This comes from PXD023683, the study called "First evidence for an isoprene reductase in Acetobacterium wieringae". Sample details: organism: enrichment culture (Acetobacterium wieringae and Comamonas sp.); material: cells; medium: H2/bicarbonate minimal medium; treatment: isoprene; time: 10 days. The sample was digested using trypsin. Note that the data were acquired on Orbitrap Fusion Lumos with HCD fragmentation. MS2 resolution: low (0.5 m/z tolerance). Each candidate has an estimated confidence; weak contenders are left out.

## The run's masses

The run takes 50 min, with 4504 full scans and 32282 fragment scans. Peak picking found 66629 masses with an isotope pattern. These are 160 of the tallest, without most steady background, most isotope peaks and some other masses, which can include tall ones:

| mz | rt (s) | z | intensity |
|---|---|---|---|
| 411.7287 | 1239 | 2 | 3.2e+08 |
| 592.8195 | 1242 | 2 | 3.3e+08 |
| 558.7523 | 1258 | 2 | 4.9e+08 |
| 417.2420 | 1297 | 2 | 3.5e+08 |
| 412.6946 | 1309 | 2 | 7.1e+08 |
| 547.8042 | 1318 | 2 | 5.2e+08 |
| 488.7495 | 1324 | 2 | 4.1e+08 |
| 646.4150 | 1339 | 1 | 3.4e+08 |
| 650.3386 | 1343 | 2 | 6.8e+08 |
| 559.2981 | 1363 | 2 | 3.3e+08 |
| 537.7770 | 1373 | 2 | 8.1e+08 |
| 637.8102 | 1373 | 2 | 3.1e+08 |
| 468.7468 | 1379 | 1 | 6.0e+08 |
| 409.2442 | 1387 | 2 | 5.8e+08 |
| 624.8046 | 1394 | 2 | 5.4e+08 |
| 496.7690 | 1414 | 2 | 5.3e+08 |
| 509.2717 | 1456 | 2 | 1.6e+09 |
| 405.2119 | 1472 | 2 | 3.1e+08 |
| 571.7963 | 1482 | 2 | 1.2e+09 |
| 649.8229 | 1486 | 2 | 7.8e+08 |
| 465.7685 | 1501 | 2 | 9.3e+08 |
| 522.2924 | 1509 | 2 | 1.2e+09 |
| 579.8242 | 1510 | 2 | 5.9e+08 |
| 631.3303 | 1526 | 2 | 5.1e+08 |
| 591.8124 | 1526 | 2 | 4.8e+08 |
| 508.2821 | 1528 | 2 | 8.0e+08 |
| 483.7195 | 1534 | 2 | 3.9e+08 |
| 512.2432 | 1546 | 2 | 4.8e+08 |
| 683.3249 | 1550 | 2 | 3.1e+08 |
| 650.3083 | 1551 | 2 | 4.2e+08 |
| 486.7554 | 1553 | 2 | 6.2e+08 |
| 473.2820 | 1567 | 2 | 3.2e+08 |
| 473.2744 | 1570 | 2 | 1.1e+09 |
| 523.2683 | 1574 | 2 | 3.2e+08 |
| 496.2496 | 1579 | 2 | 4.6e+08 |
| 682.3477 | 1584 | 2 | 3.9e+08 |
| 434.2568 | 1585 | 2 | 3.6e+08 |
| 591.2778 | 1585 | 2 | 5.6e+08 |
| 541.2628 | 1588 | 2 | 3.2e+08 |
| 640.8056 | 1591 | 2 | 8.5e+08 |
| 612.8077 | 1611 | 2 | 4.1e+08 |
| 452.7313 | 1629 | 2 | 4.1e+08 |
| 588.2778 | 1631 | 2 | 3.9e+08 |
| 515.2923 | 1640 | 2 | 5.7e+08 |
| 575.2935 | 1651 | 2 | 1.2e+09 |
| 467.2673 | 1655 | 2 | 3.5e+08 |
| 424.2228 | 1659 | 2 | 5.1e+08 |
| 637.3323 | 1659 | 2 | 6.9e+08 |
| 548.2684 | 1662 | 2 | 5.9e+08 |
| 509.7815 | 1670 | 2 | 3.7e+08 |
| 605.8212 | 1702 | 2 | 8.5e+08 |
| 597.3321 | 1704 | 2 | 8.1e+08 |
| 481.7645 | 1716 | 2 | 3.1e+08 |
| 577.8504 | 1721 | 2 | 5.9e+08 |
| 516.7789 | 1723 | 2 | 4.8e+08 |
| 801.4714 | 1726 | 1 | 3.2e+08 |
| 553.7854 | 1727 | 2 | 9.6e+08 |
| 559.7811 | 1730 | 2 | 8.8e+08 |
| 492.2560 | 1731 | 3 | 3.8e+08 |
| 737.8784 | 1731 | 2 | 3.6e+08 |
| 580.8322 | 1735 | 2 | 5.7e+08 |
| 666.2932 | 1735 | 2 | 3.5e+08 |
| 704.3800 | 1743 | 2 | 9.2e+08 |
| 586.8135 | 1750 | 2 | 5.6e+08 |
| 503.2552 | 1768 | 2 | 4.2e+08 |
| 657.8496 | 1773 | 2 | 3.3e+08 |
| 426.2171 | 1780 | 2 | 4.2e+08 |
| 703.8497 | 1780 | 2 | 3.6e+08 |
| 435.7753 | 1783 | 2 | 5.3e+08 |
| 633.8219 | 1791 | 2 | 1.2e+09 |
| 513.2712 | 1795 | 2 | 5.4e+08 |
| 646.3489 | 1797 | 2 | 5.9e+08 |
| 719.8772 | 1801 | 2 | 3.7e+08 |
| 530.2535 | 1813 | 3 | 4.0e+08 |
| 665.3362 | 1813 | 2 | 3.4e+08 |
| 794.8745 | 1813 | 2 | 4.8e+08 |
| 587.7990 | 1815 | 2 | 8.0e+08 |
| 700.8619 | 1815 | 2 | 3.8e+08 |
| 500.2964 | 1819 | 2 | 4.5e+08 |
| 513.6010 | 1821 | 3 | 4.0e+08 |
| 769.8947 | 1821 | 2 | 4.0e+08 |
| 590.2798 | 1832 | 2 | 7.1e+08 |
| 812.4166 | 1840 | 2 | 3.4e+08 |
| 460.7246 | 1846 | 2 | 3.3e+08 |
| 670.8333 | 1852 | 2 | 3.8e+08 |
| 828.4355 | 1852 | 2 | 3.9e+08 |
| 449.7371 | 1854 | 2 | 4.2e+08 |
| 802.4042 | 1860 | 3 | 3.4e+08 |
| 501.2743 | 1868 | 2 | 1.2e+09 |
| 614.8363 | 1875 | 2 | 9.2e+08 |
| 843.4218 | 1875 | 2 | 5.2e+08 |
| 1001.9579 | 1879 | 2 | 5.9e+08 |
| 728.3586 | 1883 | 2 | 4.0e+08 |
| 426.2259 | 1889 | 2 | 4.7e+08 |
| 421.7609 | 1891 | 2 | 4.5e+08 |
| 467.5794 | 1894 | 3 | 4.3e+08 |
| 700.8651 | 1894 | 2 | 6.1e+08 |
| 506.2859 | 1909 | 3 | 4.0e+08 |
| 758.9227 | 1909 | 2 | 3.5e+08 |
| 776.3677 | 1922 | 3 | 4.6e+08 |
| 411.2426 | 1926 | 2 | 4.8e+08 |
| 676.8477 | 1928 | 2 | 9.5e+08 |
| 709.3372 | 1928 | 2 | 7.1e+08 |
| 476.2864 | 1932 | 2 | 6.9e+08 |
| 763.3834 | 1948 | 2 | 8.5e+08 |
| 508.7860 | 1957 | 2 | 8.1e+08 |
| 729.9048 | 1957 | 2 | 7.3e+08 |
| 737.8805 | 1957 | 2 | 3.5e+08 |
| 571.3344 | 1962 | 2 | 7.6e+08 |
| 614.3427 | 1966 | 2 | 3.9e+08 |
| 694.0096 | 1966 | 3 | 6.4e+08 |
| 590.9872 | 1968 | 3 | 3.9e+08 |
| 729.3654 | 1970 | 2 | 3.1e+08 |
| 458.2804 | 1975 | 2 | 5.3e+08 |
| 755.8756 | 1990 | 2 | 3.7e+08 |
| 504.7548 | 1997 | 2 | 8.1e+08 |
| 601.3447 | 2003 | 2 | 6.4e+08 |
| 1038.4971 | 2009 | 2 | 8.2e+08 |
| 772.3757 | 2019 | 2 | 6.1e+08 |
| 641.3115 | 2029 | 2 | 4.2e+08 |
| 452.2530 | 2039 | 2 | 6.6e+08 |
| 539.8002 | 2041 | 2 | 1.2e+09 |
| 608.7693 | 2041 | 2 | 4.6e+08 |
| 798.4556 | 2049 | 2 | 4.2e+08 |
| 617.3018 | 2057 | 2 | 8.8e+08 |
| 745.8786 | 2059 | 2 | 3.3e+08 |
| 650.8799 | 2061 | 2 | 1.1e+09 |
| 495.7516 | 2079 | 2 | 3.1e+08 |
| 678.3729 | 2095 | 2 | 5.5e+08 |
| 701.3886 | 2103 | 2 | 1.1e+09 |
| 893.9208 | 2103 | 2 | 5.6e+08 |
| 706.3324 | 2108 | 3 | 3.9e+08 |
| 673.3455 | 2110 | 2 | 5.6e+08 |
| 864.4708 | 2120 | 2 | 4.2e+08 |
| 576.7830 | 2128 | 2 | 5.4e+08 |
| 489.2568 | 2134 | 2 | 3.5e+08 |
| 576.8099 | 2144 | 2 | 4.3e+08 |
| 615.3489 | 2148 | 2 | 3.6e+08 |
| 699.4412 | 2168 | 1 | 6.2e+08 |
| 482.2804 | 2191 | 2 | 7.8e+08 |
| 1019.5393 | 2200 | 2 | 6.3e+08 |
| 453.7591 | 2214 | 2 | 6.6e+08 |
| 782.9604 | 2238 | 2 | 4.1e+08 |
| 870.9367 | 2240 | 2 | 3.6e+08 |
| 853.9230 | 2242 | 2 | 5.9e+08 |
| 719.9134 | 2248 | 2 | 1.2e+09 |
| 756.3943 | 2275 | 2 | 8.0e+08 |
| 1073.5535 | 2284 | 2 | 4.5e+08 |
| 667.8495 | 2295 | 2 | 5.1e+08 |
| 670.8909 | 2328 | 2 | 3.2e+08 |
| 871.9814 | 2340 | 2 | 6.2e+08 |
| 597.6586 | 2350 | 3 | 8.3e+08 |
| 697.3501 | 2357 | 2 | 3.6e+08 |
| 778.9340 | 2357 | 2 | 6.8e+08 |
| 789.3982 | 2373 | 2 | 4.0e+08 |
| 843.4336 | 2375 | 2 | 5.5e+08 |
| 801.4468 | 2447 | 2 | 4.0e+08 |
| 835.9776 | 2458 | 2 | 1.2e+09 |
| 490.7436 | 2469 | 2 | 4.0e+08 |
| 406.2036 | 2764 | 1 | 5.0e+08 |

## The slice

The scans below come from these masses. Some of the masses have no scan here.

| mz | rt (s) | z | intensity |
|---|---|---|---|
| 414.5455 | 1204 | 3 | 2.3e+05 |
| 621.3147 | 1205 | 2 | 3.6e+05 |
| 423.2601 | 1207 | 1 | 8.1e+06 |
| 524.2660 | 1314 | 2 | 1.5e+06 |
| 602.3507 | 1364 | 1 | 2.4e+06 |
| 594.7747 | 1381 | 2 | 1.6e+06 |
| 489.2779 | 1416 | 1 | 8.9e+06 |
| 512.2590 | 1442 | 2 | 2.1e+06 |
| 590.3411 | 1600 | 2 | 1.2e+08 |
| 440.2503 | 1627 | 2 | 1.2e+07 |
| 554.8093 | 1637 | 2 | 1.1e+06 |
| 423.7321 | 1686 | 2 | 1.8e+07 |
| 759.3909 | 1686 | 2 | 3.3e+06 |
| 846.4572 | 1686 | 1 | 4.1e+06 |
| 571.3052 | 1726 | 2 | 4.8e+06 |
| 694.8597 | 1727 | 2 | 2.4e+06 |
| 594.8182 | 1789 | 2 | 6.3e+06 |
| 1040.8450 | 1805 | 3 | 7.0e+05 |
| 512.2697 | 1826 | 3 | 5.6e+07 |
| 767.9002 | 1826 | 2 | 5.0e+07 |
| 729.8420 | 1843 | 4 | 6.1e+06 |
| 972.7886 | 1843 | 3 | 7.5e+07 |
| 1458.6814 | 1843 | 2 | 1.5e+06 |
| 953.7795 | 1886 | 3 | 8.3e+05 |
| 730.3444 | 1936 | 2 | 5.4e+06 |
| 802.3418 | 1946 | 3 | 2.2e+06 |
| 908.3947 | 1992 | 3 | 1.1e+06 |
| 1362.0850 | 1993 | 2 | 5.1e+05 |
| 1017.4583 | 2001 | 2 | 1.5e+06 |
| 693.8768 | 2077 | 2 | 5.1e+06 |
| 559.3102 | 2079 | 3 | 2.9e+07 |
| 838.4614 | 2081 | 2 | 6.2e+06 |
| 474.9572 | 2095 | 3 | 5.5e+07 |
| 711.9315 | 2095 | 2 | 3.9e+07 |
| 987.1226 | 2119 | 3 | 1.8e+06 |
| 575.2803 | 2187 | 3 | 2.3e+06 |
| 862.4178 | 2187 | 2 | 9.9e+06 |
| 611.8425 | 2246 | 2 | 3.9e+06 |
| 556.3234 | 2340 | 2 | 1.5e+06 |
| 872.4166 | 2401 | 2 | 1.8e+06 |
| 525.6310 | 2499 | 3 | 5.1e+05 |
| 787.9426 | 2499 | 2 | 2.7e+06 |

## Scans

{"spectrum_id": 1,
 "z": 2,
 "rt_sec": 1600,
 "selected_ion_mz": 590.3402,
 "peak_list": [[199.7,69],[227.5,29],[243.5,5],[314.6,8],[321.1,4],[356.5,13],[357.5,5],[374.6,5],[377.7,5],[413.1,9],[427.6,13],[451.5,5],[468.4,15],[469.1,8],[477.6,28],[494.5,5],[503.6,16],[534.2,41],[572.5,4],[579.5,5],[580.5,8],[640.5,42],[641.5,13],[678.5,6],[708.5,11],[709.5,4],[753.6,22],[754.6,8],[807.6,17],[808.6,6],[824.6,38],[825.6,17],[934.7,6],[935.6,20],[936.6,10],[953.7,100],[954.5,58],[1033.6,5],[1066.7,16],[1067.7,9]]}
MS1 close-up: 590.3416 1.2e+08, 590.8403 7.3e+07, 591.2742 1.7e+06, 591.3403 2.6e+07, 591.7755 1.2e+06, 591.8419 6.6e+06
Ranked matches:
  IIEAIHEQVK	0.99
Peak assignments: y3 at 374.6; y4 at 503.6; y5 at 640.5; y5++ at 321.1; y6 at 753.6; y6++ at 377.7; y7 at 824.6; y7++ at 413.1; y8 at 953.7; y8++ at 477.6; y9 at 1066.7; y9++ at 534.2; b2 at 227.5; b3 at 356.5; b4 at 427.6; b8 at 934.7; b9 at 1033.6; y7-NH3 at 807.6; y8-H2O at 935.6; y5 iso1 at 641.5; y6 iso1 at 754.6; y7-NH3 iso1 at 808.6; y7 iso1 at 825.6; y8-H2O iso1 at 936.6; y8 iso1 at 954.5; y9 iso1 at 1067.7

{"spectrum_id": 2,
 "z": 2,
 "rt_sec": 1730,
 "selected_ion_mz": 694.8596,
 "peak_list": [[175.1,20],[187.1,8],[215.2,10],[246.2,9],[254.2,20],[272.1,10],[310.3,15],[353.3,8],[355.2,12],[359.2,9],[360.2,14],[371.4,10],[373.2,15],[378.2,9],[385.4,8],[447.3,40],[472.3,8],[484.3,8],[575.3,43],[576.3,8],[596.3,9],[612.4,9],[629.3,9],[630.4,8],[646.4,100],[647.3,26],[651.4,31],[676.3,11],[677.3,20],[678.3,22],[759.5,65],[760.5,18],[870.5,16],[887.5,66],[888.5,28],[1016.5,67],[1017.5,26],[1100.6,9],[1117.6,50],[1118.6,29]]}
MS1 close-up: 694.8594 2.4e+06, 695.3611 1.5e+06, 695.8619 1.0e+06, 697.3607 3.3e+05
Ranked matches:
  VDAWRNDFLPR	0.20
  TGEALSSLQGAAQR	0.20
  something unlisted	0.60
Peak assignments (top candidate): y1 at 175.1; y2 at 272.1; y3 at 385.4; b2 at 215.2; b4 at 472.3; b9 at 1117.6; y2-H2O at 254.2; y5-H2O at 629.3; b9-NH3 at 1100.6; a2 at 187.1; b9 iso1 at 1118.6

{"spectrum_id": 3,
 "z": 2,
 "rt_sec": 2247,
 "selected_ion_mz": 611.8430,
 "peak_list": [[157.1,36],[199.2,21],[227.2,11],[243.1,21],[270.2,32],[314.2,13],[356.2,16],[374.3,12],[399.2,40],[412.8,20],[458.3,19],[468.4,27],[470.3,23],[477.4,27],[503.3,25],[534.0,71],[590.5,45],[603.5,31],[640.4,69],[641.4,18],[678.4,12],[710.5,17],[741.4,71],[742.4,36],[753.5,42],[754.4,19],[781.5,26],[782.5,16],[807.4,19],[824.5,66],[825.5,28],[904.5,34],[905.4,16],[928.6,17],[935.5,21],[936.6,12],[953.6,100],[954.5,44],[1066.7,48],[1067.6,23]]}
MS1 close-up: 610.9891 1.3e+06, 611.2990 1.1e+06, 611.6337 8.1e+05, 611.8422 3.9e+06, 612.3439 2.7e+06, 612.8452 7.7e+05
Relative to scan 1, this peptide measures about 43.01 Da heavier. The peaks in common include scan 1's y5, y6, y7, y7++, y8, y8++, y9 and y9++. Moved by the same mass: that scan's b2 to 270.2, b3 to 399.2, b4 to 470.3.
Ranked matches:
  [+43.0058]-IIEAIHEQVK	0.85
  something unlisted	0.15
Peak assignments: y3 at 374.3; y4 at 503.3; y5 at 640.4; y6 at 753.5; y7 at 824.5; y7++ at 412.8; y8 at 953.6; y8++ at 477.4; y9 at 1066.7; y9++ at 534.0; b1 at 157.1; b2 at 270.2; b3 at 399.2; b4 at 470.3; y3-H2O at 356.2; y7-NH3 at 807.4; y8-H2O at 935.5; y8-H2O++ at 468.4; y5 iso1 at 641.4; y6 iso1 at 754.4; y7 iso1 at 825.5; y8-H2O iso1 at 936.6; y8 iso1 at 954.5; y9 iso1 at 1067.6

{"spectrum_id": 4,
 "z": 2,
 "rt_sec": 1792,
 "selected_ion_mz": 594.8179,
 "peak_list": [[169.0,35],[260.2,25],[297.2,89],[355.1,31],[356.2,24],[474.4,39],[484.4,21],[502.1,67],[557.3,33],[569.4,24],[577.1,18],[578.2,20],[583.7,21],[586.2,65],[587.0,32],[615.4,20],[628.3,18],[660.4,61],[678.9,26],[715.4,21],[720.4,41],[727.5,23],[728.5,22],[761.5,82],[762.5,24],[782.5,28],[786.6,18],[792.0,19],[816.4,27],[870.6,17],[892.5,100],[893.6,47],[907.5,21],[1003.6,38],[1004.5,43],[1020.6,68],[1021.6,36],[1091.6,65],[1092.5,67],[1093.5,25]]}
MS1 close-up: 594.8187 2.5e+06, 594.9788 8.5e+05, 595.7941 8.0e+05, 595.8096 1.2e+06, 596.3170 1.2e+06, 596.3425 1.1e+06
Ranked matches:
  PAQMTGETLIK	0.99
Peak assignments: y2 at 260.2; y4 at 474.4; y6 at 660.4; y7 at 761.5; y8 at 892.5; y9 at 1020.6; y10 at 1091.6; b2 at 169.0; b3 at 297.2; b7 at 715.4; b8 at 816.4; y7 iso1 at 762.5; y8 iso1 at 893.6; y9 iso1 at 1021.6

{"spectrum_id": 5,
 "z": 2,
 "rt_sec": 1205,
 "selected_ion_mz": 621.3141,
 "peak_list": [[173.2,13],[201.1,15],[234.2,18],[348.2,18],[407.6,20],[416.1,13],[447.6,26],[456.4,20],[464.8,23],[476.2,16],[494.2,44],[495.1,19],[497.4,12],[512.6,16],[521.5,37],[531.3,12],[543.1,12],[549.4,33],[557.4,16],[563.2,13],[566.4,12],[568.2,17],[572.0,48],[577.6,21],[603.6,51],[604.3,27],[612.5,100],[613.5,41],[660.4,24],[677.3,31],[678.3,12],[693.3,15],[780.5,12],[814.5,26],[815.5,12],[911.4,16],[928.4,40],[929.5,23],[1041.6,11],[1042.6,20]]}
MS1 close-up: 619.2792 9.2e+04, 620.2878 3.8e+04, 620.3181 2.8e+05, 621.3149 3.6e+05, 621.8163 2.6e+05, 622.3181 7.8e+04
Ranked matches:
  VTLNHQSNNSK	0.99
Peak assignments: y2 at 234.2; y3 at 348.2; y5 at 549.4; y6 at 677.3; y7 at 814.5; y8 at 928.4; y8++ at 464.8; y9 at 1041.6; y9++ at 521.5; y10++ at 572.0; b2 at 201.1; b6 at 693.3; b7 at 780.5; y5-H2O at 531.3; y8-NH3 at 911.4; a2 at 173.2; precursor-H2O++ at 612.5; y6 iso1 at 678.3; y7 iso1 at 815.5; y8 iso1 at 929.5

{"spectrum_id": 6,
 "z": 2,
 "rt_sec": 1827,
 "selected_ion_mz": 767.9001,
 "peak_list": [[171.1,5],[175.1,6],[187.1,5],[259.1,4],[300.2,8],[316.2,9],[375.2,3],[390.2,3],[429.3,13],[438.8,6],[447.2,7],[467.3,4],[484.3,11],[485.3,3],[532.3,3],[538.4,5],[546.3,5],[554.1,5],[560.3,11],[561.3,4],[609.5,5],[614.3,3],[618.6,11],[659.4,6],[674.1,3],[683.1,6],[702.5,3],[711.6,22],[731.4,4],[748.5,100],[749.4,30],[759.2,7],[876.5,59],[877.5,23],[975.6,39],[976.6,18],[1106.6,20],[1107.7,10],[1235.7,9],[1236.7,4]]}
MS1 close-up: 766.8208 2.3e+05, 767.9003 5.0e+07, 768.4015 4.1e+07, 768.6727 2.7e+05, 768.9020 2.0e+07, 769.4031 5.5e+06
Ranked matches:
  LGEEMVKPIYAER	0.99
Peak assignments: y1 at 175.1; y3 at 375.2; y4 at 538.4; y6 at 748.5; y7 at 876.5; y7++ at 438.8; y8 at 975.6; y9 at 1106.6; y9++ at 554.1; y10 at 1235.7; y10++ at 618.6; y11++ at 683.1; y12++ at 711.6; b2 at 171.1; b3 at 300.2; b4 at 429.3; b5 at 560.3; b6 at 659.4; y6-NH3 at 731.4; y10-H2O++ at 609.5; y12-H2O++ at 702.5; a5 at 532.3; precursor-H2O++ at 759.2; b5 iso1 at 561.3; y6 iso1 at 749.4; y7 iso1 at 877.5; y8 iso1 at 976.6; y9 iso1 at 1107.7; y10 iso1 at 1236.7

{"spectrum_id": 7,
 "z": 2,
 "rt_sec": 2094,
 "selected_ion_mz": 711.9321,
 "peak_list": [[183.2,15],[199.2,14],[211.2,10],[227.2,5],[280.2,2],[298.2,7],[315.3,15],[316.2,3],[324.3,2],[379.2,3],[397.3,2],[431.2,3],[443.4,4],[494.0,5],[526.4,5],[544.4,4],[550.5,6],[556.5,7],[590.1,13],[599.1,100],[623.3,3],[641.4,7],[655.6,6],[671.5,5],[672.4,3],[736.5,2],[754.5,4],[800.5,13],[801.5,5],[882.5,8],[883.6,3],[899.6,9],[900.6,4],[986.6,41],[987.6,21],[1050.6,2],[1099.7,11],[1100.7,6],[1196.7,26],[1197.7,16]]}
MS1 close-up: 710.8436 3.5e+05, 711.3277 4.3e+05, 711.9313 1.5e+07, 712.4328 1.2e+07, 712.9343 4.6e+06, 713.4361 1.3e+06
Ranked matches:
  LLPLSVEDLKPAK	0.99
Peak assignments: y3 at 315.3; y4 at 443.4; y5 at 556.5; y6 at 671.5; y7 at 800.5; y8 at 899.6; y9 at 986.6; y9++ at 494.0; y10 at 1099.7; y10++ at 550.5; y11 at 1196.7; y11++ at 599.1; y12++ at 655.6; b2 at 227.2; b3 at 324.3; b6 at 623.3; y3-NH3 at 298.2; y8-NH3 at 882.5; y11-H2O++ at 590.1; a2 at 199.2; y7 iso1 at 801.5; y8-NH3 iso1 at 883.6; y8 iso1 at 900.6; y9 iso1 at 987.6; y10 iso1 at 1100.7; y11 iso1 at 1197.7

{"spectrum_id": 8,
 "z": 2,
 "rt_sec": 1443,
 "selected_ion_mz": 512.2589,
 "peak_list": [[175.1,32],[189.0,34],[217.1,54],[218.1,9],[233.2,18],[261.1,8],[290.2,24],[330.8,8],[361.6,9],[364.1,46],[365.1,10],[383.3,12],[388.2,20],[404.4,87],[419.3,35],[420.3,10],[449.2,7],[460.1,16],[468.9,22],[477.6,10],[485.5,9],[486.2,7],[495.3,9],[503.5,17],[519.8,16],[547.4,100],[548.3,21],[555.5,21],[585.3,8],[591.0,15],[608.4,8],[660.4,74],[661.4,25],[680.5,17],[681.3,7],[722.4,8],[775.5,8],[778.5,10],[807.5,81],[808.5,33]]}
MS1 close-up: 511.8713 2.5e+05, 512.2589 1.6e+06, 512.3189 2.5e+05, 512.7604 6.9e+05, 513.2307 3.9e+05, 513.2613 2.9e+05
Ranked matches:
  SEFIKEDR	0.99
Peak assignments: y1 at 175.1; y2 at 290.2; y3 at 419.3; y4 at 547.4; y5 at 660.4; y5++ at 330.8; y6 at 807.5; y6++ at 404.4; y7++ at 468.9; b2 at 217.1; b3 at 364.1; a2 at 189.0; a4 at 449.2; precursor-H2O++ at 503.5; b3 iso1 at 365.1; y3 iso1 at 420.3; y4 iso1 at 548.3; y5 iso1 at 661.4; y6 iso1 at 808.5

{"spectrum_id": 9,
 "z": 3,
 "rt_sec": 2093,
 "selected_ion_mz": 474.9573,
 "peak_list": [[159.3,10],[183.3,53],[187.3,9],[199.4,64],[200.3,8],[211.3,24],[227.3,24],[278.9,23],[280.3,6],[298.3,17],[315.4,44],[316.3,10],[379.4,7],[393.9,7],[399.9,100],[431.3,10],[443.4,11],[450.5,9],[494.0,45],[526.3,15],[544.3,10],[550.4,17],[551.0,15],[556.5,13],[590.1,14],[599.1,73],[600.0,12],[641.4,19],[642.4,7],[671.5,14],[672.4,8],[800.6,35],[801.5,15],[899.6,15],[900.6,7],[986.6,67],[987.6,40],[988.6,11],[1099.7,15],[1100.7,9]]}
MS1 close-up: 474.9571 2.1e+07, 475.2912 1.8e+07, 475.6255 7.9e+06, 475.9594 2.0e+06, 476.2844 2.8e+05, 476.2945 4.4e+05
Same neutral mass as scan 7, at another charge and at about the same time. The peaks in common include that scan's y6, y7, y8, y9, y9++, y10, y10++ and y11++.
Ranked matches:
  LLPLSVEDLKPAK	0.99
Peak assignments: y3 at 315.4; y4 at 443.4; y5 at 556.5; y5++ at 278.9; y6 at 671.5; y7 at 800.6; y8 at 899.6; y8++ at 450.5; y9 at 986.6; y9++ at 494.0; y10 at 1099.7; y10++ at 550.4; y11++ at 599.1; y11+++ at 399.9; b2 at 227.3; y3-NH3 at 298.3; y11-H2O++ at 590.1; a2 at 199.4; y6 iso1 at 672.4; y7 iso1 at 801.5; y8 iso1 at 900.6; y9 iso1 at 987.6; y10 iso1 at 1100.7

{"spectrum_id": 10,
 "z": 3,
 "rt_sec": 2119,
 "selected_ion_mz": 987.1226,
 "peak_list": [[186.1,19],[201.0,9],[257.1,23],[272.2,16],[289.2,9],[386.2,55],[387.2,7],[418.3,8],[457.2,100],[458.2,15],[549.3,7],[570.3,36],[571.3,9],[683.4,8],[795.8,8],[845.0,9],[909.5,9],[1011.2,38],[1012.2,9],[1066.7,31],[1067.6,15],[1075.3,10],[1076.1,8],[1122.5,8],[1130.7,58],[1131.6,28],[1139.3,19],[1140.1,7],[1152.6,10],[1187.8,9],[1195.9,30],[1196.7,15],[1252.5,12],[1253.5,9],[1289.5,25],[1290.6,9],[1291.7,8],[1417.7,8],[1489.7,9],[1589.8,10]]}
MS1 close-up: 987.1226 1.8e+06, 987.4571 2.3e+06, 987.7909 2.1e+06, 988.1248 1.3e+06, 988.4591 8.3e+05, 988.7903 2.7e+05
Ranked matches:
  [+43.0058]-AAAEALIQQGC[+57.0215]DVTAQHQDSTATMEAAK	0.90
Peak assignments: y3 at 289.2; y4 at 418.3; y5 at 549.3; y9 at 909.5; y11 at 1152.6; y12 at 1289.5; y13 at 1417.7; y15 at 1589.8; y15++ at 795.8; y16++ at 845.0; y19++ at 1011.2; y20++ at 1075.3; y21++ at 1139.3; y22++ at 1195.9; y23++ at 1252.5; b2 at 186.1; b3 at 257.1; b4 at 386.2; b5 at 457.2; b6 at 570.3; b7 at 683.4; y2-NH3 at 201.0; y3-NH3 at 272.2; b4 iso1 at 387.2; b5 iso1 at 458.2; b6 iso1 at 571.3; y12 iso1 at 1290.6

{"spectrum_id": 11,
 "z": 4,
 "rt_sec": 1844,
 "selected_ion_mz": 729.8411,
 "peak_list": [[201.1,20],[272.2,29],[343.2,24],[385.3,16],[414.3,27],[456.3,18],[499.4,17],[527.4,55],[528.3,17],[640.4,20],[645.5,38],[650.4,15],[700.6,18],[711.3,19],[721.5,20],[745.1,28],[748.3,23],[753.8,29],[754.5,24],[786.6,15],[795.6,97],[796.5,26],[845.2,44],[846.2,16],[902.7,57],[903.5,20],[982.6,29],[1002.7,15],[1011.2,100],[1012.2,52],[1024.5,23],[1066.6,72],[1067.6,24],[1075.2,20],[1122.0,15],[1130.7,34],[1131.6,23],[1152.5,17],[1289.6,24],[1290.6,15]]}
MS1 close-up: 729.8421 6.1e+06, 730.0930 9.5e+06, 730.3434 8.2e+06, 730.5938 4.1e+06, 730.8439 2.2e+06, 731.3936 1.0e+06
Relative to scan 10, this peptide measures about 43.01 Da lighter. Recurring here: scan 10's y11, y12, y15++, y16++, y19++ and y20++. Moved by the same mass: scan 10's b4 to 343.2, b5 to 414.3, b6 to 527.4, b7 to 640.4.
Ranked matches:
  AAAEALIQQGC[+57.0215]DVTAQHQDSTATMEAAK	0.99
Peak assignments: y6 at 650.4; y7 at 721.5; y10 at 1024.5; y11 at 1152.5; y12 at 1289.6; y12++ at 645.5; y14++ at 745.1; y15++ at 795.6; y16++ at 845.2; y17++ at 902.7; y18++ at 982.6; y19++ at 1011.2; y20++ at 1075.2; b4 at 343.2; b5 at 414.3; b6 at 527.4; b7 at 640.4; y3-NH3 at 272.2; y15-H2O++ at 786.6; a6 at 499.4; b6 iso1 at 528.3; y12 iso1 at 1290.6

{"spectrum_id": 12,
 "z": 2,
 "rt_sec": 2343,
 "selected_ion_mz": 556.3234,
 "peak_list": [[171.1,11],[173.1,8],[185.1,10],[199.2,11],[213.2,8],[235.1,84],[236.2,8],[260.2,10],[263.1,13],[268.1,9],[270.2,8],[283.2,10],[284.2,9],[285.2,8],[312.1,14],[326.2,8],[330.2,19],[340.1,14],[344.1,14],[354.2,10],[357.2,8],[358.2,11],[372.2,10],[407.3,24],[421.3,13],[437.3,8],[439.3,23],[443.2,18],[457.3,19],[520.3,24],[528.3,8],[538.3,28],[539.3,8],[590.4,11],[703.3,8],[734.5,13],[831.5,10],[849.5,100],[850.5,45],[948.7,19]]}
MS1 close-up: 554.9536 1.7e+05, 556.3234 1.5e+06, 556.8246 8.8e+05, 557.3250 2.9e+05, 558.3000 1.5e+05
Ranked matches:
  YVDTLIFLK	0.99
Peak assignments: y2 at 260.2; y3 at 407.3; y4 at 520.3; y6 at 734.5; y7 at 849.5; y8 at 948.7; b2 at 263.1; y7-H2O at 831.5; a2 at 235.1; y7 iso1 at 850.5

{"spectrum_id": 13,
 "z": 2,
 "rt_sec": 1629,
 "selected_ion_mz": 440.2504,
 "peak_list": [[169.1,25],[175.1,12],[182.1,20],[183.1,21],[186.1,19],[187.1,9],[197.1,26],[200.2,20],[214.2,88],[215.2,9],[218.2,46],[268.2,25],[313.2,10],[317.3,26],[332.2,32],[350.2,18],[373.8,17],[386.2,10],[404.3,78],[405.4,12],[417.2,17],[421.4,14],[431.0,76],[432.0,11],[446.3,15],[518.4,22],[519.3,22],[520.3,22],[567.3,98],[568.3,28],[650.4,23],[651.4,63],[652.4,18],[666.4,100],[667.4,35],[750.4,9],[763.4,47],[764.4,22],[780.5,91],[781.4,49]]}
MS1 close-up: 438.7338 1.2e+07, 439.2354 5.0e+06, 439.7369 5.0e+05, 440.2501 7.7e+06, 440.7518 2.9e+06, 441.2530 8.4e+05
Ranked matches:
  VNVYSVAK	0.99
Peak assignments: y2 at 218.2; y3 at 317.3; y4 at 404.3; y5 at 567.3; y6 at 666.4; y7 at 780.5; b2 at 214.2; b3 at 313.2; y2-H2O at 200.2; y4-H2O at 386.2; b2-NH3 at 197.1; a2 at 186.1; precursor-H2O++ at 431.0; y4 iso1 at 405.4; y5 iso1 at 568.3; y6 iso1 at 667.4; y7 iso1 at 781.4

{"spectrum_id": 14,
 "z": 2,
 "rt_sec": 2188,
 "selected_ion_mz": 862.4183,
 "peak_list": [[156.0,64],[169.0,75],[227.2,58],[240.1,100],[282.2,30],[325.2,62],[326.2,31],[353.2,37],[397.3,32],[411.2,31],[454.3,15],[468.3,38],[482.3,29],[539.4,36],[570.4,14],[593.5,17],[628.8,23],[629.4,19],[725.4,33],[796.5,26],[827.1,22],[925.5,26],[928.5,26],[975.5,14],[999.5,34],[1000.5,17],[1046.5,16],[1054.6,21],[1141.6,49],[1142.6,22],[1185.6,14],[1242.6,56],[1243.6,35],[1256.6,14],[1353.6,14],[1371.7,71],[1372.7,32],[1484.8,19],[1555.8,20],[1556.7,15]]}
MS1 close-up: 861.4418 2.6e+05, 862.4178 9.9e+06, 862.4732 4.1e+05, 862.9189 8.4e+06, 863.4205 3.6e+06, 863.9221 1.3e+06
Ranked matches:
  APAIETSEEAWAAAVAH	0.99
Peak assignments: y1 at 156.0; y2 at 227.2; y4 at 397.3; y5 at 468.3; y6 at 539.4; y7 at 725.4; y8 at 796.5; y9 at 925.5; y10 at 1054.6; y11 at 1141.6; y12 at 1242.6; y13 at 1371.7; y14 at 1484.8; y15 at 1555.8; y16++ at 827.1; b2 at 169.0; b3 at 240.1; b4 at 353.2; b5 at 482.3; b9 at 928.5; b10 at 999.5; b11 at 1185.6; b12 at 1256.6; y13-H2O at 1353.6; a4 at 325.2; a5 at 454.3; b10 iso1 at 1000.5; y11 iso1 at 1142.6; y12 iso1 at 1243.6; y13 iso1 at 1372.7; y15 iso1 at 1556.7

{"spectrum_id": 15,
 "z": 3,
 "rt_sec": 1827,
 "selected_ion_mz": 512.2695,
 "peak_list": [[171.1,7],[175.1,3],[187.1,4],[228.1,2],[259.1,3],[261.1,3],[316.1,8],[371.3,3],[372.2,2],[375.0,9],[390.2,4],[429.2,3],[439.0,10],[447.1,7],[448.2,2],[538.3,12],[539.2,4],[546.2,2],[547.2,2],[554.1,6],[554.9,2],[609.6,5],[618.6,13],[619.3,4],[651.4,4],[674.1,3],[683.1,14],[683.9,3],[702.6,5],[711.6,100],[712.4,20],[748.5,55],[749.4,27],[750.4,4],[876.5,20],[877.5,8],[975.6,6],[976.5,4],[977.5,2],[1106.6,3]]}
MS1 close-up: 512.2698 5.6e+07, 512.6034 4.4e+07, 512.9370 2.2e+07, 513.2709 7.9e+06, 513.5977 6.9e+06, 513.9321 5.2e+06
The same neutral mass as scan 6, at another charge and at about the same time. Shared peaks include that scan's y7, y7++, y8, y9, y9++, y10++, y11++ and y12++.
Ranked matches:
  LGEEMVKPIYAER	0.99
Peak assignments: y1 at 175.1; y4 at 538.3; y5 at 651.4; y6 at 748.5; y6++ at 375.0; y7 at 876.5; y7++ at 439.0; y8 at 975.6; y9 at 1106.6; y9++ at 554.1; y10++ at 618.6; y11++ at 683.1; y12++ at 711.6; b2 at 171.1; b4 at 429.2; y4 iso1 at 539.2; y6 iso1 at 749.4; y7 iso1 at 877.5; y8 iso1 at 976.5

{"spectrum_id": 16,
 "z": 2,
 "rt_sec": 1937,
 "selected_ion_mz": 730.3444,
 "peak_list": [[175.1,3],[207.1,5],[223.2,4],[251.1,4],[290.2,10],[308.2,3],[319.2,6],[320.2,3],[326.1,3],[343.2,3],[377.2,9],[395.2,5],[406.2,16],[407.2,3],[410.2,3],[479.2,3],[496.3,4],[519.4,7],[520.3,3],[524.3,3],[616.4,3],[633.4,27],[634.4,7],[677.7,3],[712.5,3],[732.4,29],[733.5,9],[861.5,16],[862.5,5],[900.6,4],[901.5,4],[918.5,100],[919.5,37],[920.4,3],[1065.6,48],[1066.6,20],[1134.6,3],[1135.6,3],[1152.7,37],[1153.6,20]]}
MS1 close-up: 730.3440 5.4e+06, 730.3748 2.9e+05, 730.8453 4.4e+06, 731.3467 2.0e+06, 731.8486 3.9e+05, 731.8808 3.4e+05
Ranked matches:
  GSYSFGEVNISGSR	0.99
Peak assignments: y1 at 175.1; y3 at 319.2; y4 at 406.2; y5 at 519.4; y6 at 633.4; y7 at 732.4; y8 at 861.5; y9 at 918.5; y10 at 1065.6; y11 at 1152.7; b3 at 308.2; b4 at 395.2; y6-NH3 at 616.4; y9-H2O at 900.6; y9-NH3 at 901.5; y11-H2O at 1134.6; y11-NH3 at 1135.6; b3-H2O at 290.2; b4-H2O at 377.2; b5-H2O at 524.3; y4 iso1 at 407.2; y5 iso1 at 520.3; y6 iso1 at 634.4; y7 iso1 at 733.5; y8 iso1 at 862.5; y9 iso1 at 919.5; y10 iso1 at 1066.6; y11 iso1 at 1153.6

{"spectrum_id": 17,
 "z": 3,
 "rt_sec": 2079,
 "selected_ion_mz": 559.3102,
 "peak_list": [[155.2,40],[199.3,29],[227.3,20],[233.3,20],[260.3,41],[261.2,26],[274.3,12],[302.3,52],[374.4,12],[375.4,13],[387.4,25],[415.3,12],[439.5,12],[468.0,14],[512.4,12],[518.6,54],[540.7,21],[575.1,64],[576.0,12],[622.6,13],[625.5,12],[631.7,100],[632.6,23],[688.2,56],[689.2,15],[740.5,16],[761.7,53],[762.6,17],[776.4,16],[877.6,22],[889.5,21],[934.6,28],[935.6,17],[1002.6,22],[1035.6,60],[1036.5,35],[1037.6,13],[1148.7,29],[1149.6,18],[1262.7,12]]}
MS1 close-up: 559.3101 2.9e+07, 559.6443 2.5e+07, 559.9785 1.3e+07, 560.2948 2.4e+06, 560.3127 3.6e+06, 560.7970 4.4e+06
Ranked matches:
  GPFIIITGHDLHDLK	0.99
Peak assignments: y2 at 260.3; y3 at 375.4; y4 at 512.4; y5 at 625.5; y6 at 740.5; y7 at 877.6; y7++ at 439.5; y8 at 934.6; y8++ at 468.0; y9 at 1035.6; y9++ at 518.6; y10 at 1148.7; y10++ at 575.1; y11++ at 631.7; y12++ at 688.2; y13++ at 761.7; y14+++ at 540.7; b2 at 155.2; b3 at 302.3; b4 at 415.3; y11-H2O++ at 622.6; a3 at 274.3; a4 at 387.4; y8 iso1 at 935.6; y9 iso1 at 1036.5; y10 iso1 at 1149.6

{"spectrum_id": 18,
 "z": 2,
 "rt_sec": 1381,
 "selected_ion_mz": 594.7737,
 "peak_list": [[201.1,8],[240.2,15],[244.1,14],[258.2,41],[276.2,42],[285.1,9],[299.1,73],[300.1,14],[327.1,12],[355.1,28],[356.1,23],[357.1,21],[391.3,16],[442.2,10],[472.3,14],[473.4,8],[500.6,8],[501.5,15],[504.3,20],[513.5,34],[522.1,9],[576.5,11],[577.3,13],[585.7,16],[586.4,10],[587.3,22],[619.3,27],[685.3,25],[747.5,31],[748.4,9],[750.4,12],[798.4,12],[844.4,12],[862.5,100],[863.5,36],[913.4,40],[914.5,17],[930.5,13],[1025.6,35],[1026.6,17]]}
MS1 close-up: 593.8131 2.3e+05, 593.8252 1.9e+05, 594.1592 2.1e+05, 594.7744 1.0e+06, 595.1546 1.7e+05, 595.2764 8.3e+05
Ranked matches:
  YYDKDIDEK	0.99
Peak assignments: y2 at 276.2; y3 at 391.3; y4 at 504.3; y5 at 619.3; y6 at 747.5; y7 at 862.5; y8 at 1025.6; y8++ at 513.5; b2 at 327.1; b3 at 442.2; b5 at 685.3; b6 at 798.4; b7 at 913.4; y7-H2O at 844.4; a2 at 299.1; precursor-H2O++ at 585.7; y6 iso1 at 748.4; y7 iso1 at 863.5; b7 iso1 at 914.5; y8 iso1 at 1026.6

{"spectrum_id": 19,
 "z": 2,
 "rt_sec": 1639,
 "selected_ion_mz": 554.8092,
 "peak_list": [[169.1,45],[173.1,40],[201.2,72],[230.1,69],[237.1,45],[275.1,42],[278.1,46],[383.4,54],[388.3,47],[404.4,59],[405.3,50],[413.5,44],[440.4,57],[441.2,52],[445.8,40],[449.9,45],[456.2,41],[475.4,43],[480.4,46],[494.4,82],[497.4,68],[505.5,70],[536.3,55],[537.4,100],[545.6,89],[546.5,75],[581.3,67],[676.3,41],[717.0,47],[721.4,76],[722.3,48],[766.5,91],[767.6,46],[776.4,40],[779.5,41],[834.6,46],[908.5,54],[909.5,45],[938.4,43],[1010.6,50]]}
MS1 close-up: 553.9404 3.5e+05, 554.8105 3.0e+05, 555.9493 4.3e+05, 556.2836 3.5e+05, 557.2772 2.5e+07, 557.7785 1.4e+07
Ranked matches:
  N[+0.9840]NIHQLIQK	0.65
  NN[+0.9840]IHQLIQK	0.30
Peak assignments (top candidate): y2 at 275.1; y3 at 388.3; y6 at 766.5; y7++ at 440.4; y8++ at 497.4; b2 at 230.1; b6 at 721.4; precursor-H2O++ at 545.6; y6 iso1 at 767.6

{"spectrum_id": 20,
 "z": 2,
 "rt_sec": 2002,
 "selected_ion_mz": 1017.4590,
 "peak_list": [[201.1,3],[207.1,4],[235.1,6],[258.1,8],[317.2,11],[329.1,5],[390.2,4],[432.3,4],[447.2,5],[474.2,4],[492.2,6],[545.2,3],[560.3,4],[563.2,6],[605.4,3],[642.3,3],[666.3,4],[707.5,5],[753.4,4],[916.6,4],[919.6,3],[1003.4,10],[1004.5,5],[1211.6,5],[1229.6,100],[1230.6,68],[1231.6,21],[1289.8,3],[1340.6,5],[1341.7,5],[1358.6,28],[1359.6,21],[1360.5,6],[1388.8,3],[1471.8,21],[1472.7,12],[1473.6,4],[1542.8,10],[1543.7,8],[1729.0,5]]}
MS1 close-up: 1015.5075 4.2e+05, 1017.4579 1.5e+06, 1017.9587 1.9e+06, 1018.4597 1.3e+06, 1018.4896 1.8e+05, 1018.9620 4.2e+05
Ranked matches:
  AYAGEALEPESYSSFDAAR	0.99
Peak assignments: y3 at 317.2; y4 at 432.3; y6 at 666.3; y7 at 753.4; y8 at 916.6; y9 at 1003.4; y11 at 1229.6; y12 at 1358.6; y13 at 1471.8; y14 at 1542.8; b2 at 235.1; b5 at 492.2; b6 at 563.2; y11-H2O at 1211.6; y12-NH3 at 1341.7; b5-H2O at 474.2; b6-H2O at 545.2; a2 at 207.1; y9 iso1 at 1004.5; y11 iso1 at 1230.6; y12 iso1 at 1359.6; y13 iso1 at 1472.7; y14 iso1 at 1543.7

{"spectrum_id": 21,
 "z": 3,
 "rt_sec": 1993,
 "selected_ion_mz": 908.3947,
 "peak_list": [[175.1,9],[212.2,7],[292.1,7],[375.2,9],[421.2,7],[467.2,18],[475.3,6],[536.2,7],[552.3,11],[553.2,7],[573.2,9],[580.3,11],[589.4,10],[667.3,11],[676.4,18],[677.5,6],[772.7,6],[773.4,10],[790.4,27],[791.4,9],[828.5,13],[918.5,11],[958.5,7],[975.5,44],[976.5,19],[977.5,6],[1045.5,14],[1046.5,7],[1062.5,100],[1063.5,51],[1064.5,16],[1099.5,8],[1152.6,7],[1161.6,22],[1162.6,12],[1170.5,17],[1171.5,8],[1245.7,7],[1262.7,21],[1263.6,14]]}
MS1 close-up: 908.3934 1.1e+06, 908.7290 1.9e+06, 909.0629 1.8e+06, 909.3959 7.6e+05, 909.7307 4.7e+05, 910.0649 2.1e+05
Ranked matches:
  MGYDISMDGEAYQTVSGQNSNNSVR	0.99
Peak assignments: y1 at 175.1; y4 at 475.3; y5 at 589.4; y6 at 676.4; y7 at 790.4; y8 at 918.5; y9 at 975.5; y10 at 1062.5; y11 at 1161.6; y12 at 1262.7; b4 at 467.2; b5 at 580.3; b6 at 667.3; b10 at 1099.5; b11 at 1170.5; y10-NH3 at 1045.5; y12-NH3 at 1245.7; b11-H2O at 1152.6; a5 at 552.3; y6 iso1 at 677.5; y7 iso1 at 791.4; y9 iso1 at 976.5; y10-NH3 iso1 at 1046.5; y10 iso1 at 1063.5; y11 iso1 at 1162.6; b11 iso1 at 1171.5; y12 iso1 at 1263.6

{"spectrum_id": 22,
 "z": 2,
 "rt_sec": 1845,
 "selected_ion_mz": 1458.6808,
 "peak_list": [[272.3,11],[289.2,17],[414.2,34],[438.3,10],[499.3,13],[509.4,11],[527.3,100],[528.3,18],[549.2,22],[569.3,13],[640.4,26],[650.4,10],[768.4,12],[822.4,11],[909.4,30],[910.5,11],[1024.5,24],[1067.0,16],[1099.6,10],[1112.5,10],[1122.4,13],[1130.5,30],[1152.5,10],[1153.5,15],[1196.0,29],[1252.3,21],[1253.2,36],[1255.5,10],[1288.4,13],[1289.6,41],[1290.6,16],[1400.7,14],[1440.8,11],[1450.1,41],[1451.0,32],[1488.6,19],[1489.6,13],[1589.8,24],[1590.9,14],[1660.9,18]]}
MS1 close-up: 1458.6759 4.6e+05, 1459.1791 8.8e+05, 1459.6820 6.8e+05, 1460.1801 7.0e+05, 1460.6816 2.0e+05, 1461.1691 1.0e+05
Same neutral mass as scan 11, at another charge and at about the same time. The peaks in common include scan 11's b5, b6, b7, y6, y10, y11 and y12.
Ranked matches:
  AAAEALIQQGC[+57.0215]DVTAQHQDSTATMEAAK	0.99
Peak assignments: y3 at 289.2; y5 at 549.2; y6 at 650.4; y8 at 822.4; y9 at 909.4; y10 at 1024.5; y11 at 1152.5; y12 at 1289.6; y14 at 1488.6; y15 at 1589.8; y23++ at 1252.3; b5 at 414.2; b6 at 527.3; b7 at 640.4; b8 at 768.4; y3-NH3 at 272.3; b6-H2O at 509.4; a6 at 499.3; a14 or y13-NH3 at 1400.7; precursor-H2O++ at 1450.1; b6 iso1 at 528.3; y9 iso1 at 910.5; y12 iso1 at 1290.6; y14 iso1 at 1489.6; y15 iso1 at 1590.9

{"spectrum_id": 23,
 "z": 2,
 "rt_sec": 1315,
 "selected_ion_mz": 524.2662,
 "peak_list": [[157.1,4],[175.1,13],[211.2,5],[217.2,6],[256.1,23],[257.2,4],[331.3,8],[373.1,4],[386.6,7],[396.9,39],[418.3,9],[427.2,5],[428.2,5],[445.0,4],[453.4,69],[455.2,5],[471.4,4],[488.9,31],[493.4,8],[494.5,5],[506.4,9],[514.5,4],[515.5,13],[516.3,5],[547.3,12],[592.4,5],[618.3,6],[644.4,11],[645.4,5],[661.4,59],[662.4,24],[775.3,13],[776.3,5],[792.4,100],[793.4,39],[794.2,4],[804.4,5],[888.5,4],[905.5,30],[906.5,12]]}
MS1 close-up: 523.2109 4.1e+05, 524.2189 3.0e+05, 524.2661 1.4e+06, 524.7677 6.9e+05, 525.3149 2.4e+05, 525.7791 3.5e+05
Ranked matches:
  AAIMNEKDR	0.99
Peak assignments: y1 at 175.1; y3 at 418.3; y4 at 547.3; y5 at 661.4; y5++ at 331.3; y6 at 792.4; y6++ at 396.9; y7 at 905.5; y7++ at 453.4; y8++ at 488.9; b3 at 256.1; y1-H2O at 157.1; y5-NH3 at 644.4; y6-NH3 at 775.3; y7-NH3 at 888.5; precursor-H2O++ at 515.5; y5-NH3 iso1 at 645.4; y5 iso1 at 662.4; y6-NH3 iso1 at 776.3; y6 iso1 at 793.4; y7 iso1 at 906.5

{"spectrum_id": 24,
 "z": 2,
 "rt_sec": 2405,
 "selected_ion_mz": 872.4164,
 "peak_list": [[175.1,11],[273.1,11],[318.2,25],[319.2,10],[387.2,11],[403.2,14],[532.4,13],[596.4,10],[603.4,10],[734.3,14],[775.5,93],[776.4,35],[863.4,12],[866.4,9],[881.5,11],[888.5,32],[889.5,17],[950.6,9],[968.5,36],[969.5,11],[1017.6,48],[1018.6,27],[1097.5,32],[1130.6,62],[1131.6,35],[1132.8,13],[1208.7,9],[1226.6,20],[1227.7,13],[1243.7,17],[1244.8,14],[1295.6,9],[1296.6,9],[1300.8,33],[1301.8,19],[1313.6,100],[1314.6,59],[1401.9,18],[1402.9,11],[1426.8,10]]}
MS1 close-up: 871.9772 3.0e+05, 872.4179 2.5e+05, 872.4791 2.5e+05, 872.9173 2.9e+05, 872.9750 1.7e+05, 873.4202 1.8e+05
Ranked matches:
  LGFISEESFMAEVER	0.99
Peak assignments: y1 at 175.1; y3 at 403.2; y4 at 532.4; y5 at 603.4; y6 at 734.3; y7 at 881.5; y8 at 968.5; y9 at 1097.5; y10 at 1226.6; y11 at 1313.6; y12 at 1426.8; b3 at 318.2; y11-H2O at 1295.6; y11-NH3 at 1296.6; y8 iso1 at 969.5; y10 iso1 at 1227.7; y11 iso1 at 1314.6

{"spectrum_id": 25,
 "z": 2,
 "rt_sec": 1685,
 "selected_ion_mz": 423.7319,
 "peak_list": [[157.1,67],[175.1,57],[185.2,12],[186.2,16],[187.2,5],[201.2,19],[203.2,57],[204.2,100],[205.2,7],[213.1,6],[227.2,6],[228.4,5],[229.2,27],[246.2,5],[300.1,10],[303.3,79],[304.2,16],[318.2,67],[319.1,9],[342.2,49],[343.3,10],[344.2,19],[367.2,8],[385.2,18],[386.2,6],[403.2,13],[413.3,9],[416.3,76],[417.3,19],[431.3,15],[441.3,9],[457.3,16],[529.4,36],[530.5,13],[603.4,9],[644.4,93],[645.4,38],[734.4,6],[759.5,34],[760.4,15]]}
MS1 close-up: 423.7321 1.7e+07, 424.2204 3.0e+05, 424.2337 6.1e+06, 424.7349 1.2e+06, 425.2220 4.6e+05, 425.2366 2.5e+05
Ranked matches:
  SDDILVGK	0.99
Peak assignments: y2 at 204.2; y3 at 303.3; y4 at 416.3; y5 at 529.4; y6 at 644.4; y7 at 759.5; b2 at 203.2; b3 at 318.2; b4 at 431.3; y2-H2O at 186.2; b2-H2O at 185.2; b3-H2O at 300.1; b4-H2O at 413.3; a2 at 175.1; a4 at 403.2; y4 iso1 at 417.3; y5 iso1 at 530.5; y6 iso1 at 645.4; y7 iso1 at 760.4

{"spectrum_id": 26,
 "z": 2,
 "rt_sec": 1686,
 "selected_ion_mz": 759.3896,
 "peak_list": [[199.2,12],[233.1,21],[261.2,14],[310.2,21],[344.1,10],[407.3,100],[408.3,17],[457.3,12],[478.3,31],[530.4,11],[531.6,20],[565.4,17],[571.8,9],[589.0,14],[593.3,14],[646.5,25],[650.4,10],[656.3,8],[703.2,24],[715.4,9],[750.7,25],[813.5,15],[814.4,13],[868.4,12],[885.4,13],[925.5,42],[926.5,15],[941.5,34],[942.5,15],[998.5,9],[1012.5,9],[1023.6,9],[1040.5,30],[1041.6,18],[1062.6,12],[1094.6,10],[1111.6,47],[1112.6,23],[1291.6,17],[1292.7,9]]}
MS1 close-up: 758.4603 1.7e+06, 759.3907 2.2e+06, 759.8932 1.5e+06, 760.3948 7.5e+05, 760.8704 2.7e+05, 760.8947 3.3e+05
Ranked matches:
  ILDNHGYQVAPYK	0.99
Peak assignments: y2 at 310.2; y3 at 407.3; y4 at 478.3; y7 at 868.4; y8 at 925.5; y9 at 1062.6; y10++ at 589.0; y11 at 1291.6; y11++ at 646.5; y12++ at 703.2; b5 at 593.3; b6 at 650.4; b7 at 813.5; b8 at 941.5; b9 at 1040.5; b10 at 1111.6; b9-NH3 at 1023.6; b10-NH3 at 1094.6; a2 at 199.2; a5 at 565.4; a9 at 1012.5; precursor-H2O++ at 750.7; y3 iso1 at 408.3; y8 iso1 at 926.5; b8 iso1 at 942.5; b9 iso1 at 1041.6; b10 iso1 at 1112.6; y11 iso1 at 1292.7

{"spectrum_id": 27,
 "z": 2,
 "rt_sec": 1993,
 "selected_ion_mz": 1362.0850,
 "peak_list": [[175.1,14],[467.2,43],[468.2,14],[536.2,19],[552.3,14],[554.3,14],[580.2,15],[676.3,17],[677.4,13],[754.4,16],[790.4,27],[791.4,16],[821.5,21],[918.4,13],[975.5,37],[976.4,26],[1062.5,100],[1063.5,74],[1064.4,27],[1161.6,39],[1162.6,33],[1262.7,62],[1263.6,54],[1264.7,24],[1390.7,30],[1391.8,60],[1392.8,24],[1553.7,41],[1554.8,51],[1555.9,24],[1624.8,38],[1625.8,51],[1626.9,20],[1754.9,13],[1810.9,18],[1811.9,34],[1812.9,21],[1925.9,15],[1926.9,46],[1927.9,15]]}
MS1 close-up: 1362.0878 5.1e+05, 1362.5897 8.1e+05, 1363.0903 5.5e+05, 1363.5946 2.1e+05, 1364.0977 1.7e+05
The same neutral mass as scan 21, in a different charge state and at about the same time. Recurring here: scan 21's y1, y6, y7, y8, y9, y10, y11 and y12.
Ranked matches:
  MGYDISMDGEAYQTVSGQNSNNSVR	0.99
Peak assignments: y1 at 175.1; y6 at 676.3; y7 at 790.4; y8 at 918.4; y9 at 975.5; y10 at 1062.5; y11 at 1161.6; y12 at 1262.7; y13 at 1390.7; y14 at 1553.7; y15 at 1624.8; y17 at 1810.9; y18 at 1925.9; b4 at 467.2; b5 at 580.2; a5 at 552.3; b4 iso1 at 468.2; y7 iso1 at 791.4; y9 iso1 at 976.4; y10 iso1 at 1063.5; y11 iso1 at 1162.6; y12 iso1 at 1263.6

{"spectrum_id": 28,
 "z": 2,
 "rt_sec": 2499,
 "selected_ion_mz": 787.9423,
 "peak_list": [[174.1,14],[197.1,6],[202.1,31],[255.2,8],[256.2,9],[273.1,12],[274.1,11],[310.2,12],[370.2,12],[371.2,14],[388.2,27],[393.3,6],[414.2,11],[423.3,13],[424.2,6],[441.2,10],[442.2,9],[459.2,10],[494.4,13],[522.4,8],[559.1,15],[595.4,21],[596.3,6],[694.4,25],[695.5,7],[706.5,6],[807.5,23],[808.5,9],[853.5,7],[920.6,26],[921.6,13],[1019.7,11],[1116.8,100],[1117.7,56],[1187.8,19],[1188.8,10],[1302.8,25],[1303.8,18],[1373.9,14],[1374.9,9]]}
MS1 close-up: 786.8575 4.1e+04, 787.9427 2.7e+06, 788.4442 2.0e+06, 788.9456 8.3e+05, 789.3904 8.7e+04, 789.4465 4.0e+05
Ranked matches:
  NSADAPVLIVTTFVK	0.99
Peak assignments: y3 at 393.3; y4 at 494.4; y5 at 595.4; y6 at 694.4; y7 at 807.5; y8 at 920.6; y9 at 1019.7; y10 at 1116.8; y10++ at 559.1; y11 at 1187.8; y12 at 1302.8; y13 at 1373.9; b2 at 202.1; b3 at 273.1; b4 at 388.2; b5 at 459.2; b3-H2O at 255.2; b3-NH3 at 256.2; b4-H2O at 370.2; b4-NH3 at 371.2; b5-H2O at 441.2; a2 at 174.1; a9 at 853.5; y5 iso1 at 596.3; y6 iso1 at 695.5; y7 iso1 at 808.5; y8 iso1 at 921.6; y10 iso1 at 1117.7; y11 iso1 at 1188.8; y12 iso1 at 1303.8; y13 iso1 at 1374.9

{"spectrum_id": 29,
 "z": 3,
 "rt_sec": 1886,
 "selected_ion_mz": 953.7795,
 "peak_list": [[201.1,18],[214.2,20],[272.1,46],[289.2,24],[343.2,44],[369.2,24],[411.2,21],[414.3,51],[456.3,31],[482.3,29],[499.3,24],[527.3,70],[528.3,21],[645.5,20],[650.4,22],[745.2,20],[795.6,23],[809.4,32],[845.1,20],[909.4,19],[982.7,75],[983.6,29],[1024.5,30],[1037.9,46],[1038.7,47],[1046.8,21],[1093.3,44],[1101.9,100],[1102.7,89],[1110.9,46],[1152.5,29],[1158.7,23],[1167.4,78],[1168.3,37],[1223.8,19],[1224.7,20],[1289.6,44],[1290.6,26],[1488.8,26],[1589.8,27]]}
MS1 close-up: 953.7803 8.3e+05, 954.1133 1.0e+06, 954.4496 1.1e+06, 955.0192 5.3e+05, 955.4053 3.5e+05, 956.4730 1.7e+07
Against scan 11, this peptide measures about 57.02 Da lighter. Shared peaks include scan 11's y6, y10, y11, y12, y12++, y14++, y15++ and y16++. Shifted by that mass, divided by the ion's charge: scan 11's y19++ to 982.7, y20++ to 1046.8.
Ranked matches:
  AAAEALIQQGCDVTAQHQDSTATMEAAK	0.99
Peak assignments: y3 at 289.2; y6 at 650.4; y9 at 909.4; y10 at 1024.5; y11 at 1152.5; y12 at 1289.6; y12++ at 645.5; y14 at 1488.8; y14++ at 745.2; y15 at 1589.8; y15++ at 795.6; y16++ at 845.1; y19++ at 982.7; y20++ at 1046.8; y21++ at 1110.9; y22++ at 1167.4; y23++ at 1223.8; b3 at 214.2; b4 at 343.2; b5 at 414.3; b6 at 527.3; y2-NH3 at 201.1; a6 at 499.3; b6 iso1 at 528.3; y12 iso1 at 1290.6

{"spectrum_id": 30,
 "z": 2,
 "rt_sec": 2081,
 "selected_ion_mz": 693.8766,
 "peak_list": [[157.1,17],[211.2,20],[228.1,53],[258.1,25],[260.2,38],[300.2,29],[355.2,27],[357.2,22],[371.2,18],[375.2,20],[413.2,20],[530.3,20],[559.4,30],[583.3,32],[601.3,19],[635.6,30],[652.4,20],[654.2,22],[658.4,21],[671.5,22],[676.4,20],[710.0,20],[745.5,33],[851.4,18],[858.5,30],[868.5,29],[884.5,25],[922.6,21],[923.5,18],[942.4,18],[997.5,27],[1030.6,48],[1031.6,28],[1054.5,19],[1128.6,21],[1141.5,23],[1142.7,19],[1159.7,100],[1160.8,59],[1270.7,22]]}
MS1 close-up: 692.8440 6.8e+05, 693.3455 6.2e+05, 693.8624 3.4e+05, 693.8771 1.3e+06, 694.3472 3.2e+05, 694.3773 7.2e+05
Ranked matches:
  VQEGDLSVAIDIK	0.99
Peak assignments: y2 at 260.2; y3 at 375.2; y5 at 559.4; y6 at 658.4; y7 at 745.5; y8 at 858.5; y10 at 1030.6; y11 at 1159.7; b2 at 228.1; b3 at 357.2; y11-H2O at 1141.5; y12-NH3 at 1270.7; y12-H2O++ at 635.6; b2-NH3 at 211.2; y10 iso1 at 1031.6; y11-H2O iso1 at 1142.7; y11 iso1 at 1160.8

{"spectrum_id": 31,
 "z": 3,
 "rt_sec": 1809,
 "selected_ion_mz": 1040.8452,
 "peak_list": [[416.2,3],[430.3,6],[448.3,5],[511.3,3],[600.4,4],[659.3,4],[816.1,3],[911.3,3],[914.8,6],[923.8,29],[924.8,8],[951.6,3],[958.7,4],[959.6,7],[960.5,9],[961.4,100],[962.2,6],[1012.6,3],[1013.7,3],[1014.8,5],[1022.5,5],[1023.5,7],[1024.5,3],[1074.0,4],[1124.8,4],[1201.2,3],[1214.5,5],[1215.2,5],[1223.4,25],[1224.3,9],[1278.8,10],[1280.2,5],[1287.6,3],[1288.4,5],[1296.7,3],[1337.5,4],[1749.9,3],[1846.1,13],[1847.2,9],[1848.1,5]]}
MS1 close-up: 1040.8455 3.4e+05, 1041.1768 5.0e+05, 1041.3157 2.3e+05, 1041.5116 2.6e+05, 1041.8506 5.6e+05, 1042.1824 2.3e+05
Ranked matches:
  MTNTVEPTTTQAPPNQLFHSHNLANASAK	0.90
Peak assignments: y10 at 1012.6; y12 at 1296.7; y17 at 1846.1; y17++ at 923.8; y23++ at 1223.4; y24++ at 1287.6; y25++ at 1337.5; b4 at 448.3; y24-H2O++ at 1278.8; b4-H2O at 430.3; b6-NH3 at 659.3; y17 iso1 at 1847.2

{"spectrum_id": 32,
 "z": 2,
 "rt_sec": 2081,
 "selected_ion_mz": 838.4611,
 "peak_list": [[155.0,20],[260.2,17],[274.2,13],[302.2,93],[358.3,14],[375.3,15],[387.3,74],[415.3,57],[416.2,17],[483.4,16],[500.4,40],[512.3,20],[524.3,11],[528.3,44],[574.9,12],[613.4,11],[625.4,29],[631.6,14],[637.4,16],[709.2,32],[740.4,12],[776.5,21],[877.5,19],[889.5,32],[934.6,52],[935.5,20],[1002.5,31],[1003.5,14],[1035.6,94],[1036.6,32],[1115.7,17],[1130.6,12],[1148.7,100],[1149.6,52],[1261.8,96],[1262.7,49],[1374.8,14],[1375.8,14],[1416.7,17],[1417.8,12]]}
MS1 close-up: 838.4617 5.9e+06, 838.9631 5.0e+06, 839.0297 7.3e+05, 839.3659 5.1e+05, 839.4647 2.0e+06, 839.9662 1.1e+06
Same neutral mass as scan 17, in a different charge state and at about the same time. Shared peaks include scan 17's y5, y6, y7, y8, y9, y10, y10++ and y11++.
Ranked matches:
  GPFIIITGHDLHDLK	0.99
Peak assignments: y2 at 260.2; y3 at 375.3; y4 at 512.3; y5 at 625.4; y6 at 740.4; y7 at 877.5; y8 at 934.6; y9 at 1035.6; y10 at 1148.7; y10++ at 574.9; y11 at 1261.8; y11++ at 631.6; y12 at 1374.8; b2 at 155.0; b3 at 302.2; b4 at 415.3; b5 at 528.3; b13 at 1416.7; b13++ at 709.2; y3-NH3 at 358.3; y10-H2O at 1130.6; a3 at 274.2; a4 at 387.3; a5 at 500.4; a6 at 613.4; b4 iso1 at 416.2; y8 iso1 at 935.5; y9 iso1 at 1036.6; y10 iso1 at 1149.6; y11 iso1 at 1262.7; y12 iso1 at 1375.8; b13 iso1 at 1417.8

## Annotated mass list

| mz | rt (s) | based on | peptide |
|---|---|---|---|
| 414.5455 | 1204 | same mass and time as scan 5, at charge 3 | VTLNHQSNNSK |
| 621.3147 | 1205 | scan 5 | VTLNHQSNNSK |
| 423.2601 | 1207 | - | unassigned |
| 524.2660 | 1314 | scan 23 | AAIMNEKDR |
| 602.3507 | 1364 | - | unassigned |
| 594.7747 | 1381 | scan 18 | YYDKDIDEK |
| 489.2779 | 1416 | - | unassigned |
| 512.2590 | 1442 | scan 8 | SEFIKEDR |
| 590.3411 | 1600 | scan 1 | IIEAIHEQVK |
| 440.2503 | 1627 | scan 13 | VNVYSVAK |
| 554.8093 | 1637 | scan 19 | N[+0.9840]NIHQLIQK (site uncertain) |
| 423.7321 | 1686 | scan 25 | SDDILVGK |
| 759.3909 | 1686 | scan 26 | ILDNHGYQVAPYK |
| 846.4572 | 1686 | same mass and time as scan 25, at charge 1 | SDDILVGK |
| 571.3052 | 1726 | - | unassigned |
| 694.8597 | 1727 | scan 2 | VDAWRNDFLPR (only a guess) |
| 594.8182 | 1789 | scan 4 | PAQMTGETLIK |
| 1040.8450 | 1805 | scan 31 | MTNTVEPTTTQAPPNQLFHSHNLANASAK |
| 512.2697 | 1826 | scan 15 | LGEEMVKPIYAER |
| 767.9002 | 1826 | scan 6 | LGEEMVKPIYAER |
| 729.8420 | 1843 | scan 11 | AAAEALIQQGC[+57.0215]DVTAQHQDSTATMEAAK |
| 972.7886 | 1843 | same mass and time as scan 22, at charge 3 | AAAEALIQQGC[+57.0215]DVTAQHQDSTATMEAAK |
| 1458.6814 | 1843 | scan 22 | AAAEALIQQGC[+57.0215]DVTAQHQDSTATMEAAK |
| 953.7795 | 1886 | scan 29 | AAAEALIQQGCDVTAQHQDSTATMEAAK |
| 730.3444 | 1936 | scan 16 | GSYSFGEVNISGSR |
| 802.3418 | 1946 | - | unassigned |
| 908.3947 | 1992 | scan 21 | MGYDISMDGEAYQTVSGQNSNNSVR |
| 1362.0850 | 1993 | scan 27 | MGYDISMDGEAYQTVSGQNSNNSVR |
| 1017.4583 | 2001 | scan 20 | AYAGEALEPESYSSFDAAR |
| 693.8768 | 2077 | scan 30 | VQEGDLSVAIDIK |
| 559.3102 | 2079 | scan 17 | GPFIIITGHDLHDLK |
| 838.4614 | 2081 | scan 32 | GPFIIITGHDLHDLK |
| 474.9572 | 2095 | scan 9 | LLPLSVEDLKPAK |
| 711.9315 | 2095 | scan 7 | LLPLSVEDLKPAK |
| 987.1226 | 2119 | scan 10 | [+43.0058]-AAAEALIQQGC[+57.0215]DVTAQHQDSTATMEAAK |
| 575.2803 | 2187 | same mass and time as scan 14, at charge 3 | APAIETSEEAWAAAVAH |
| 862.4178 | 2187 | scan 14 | APAIETSEEAWAAAVAH |
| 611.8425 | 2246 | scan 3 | [+43.0058]-IIEAIHEQVK |
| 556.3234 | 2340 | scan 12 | YVDTLIFLK |
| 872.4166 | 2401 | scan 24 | LGFISEESFMAEVER |
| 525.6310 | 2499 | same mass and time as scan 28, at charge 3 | NSADAPVLIVTTFVK |
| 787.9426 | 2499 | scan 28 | NSADAPVLIVTTFVK |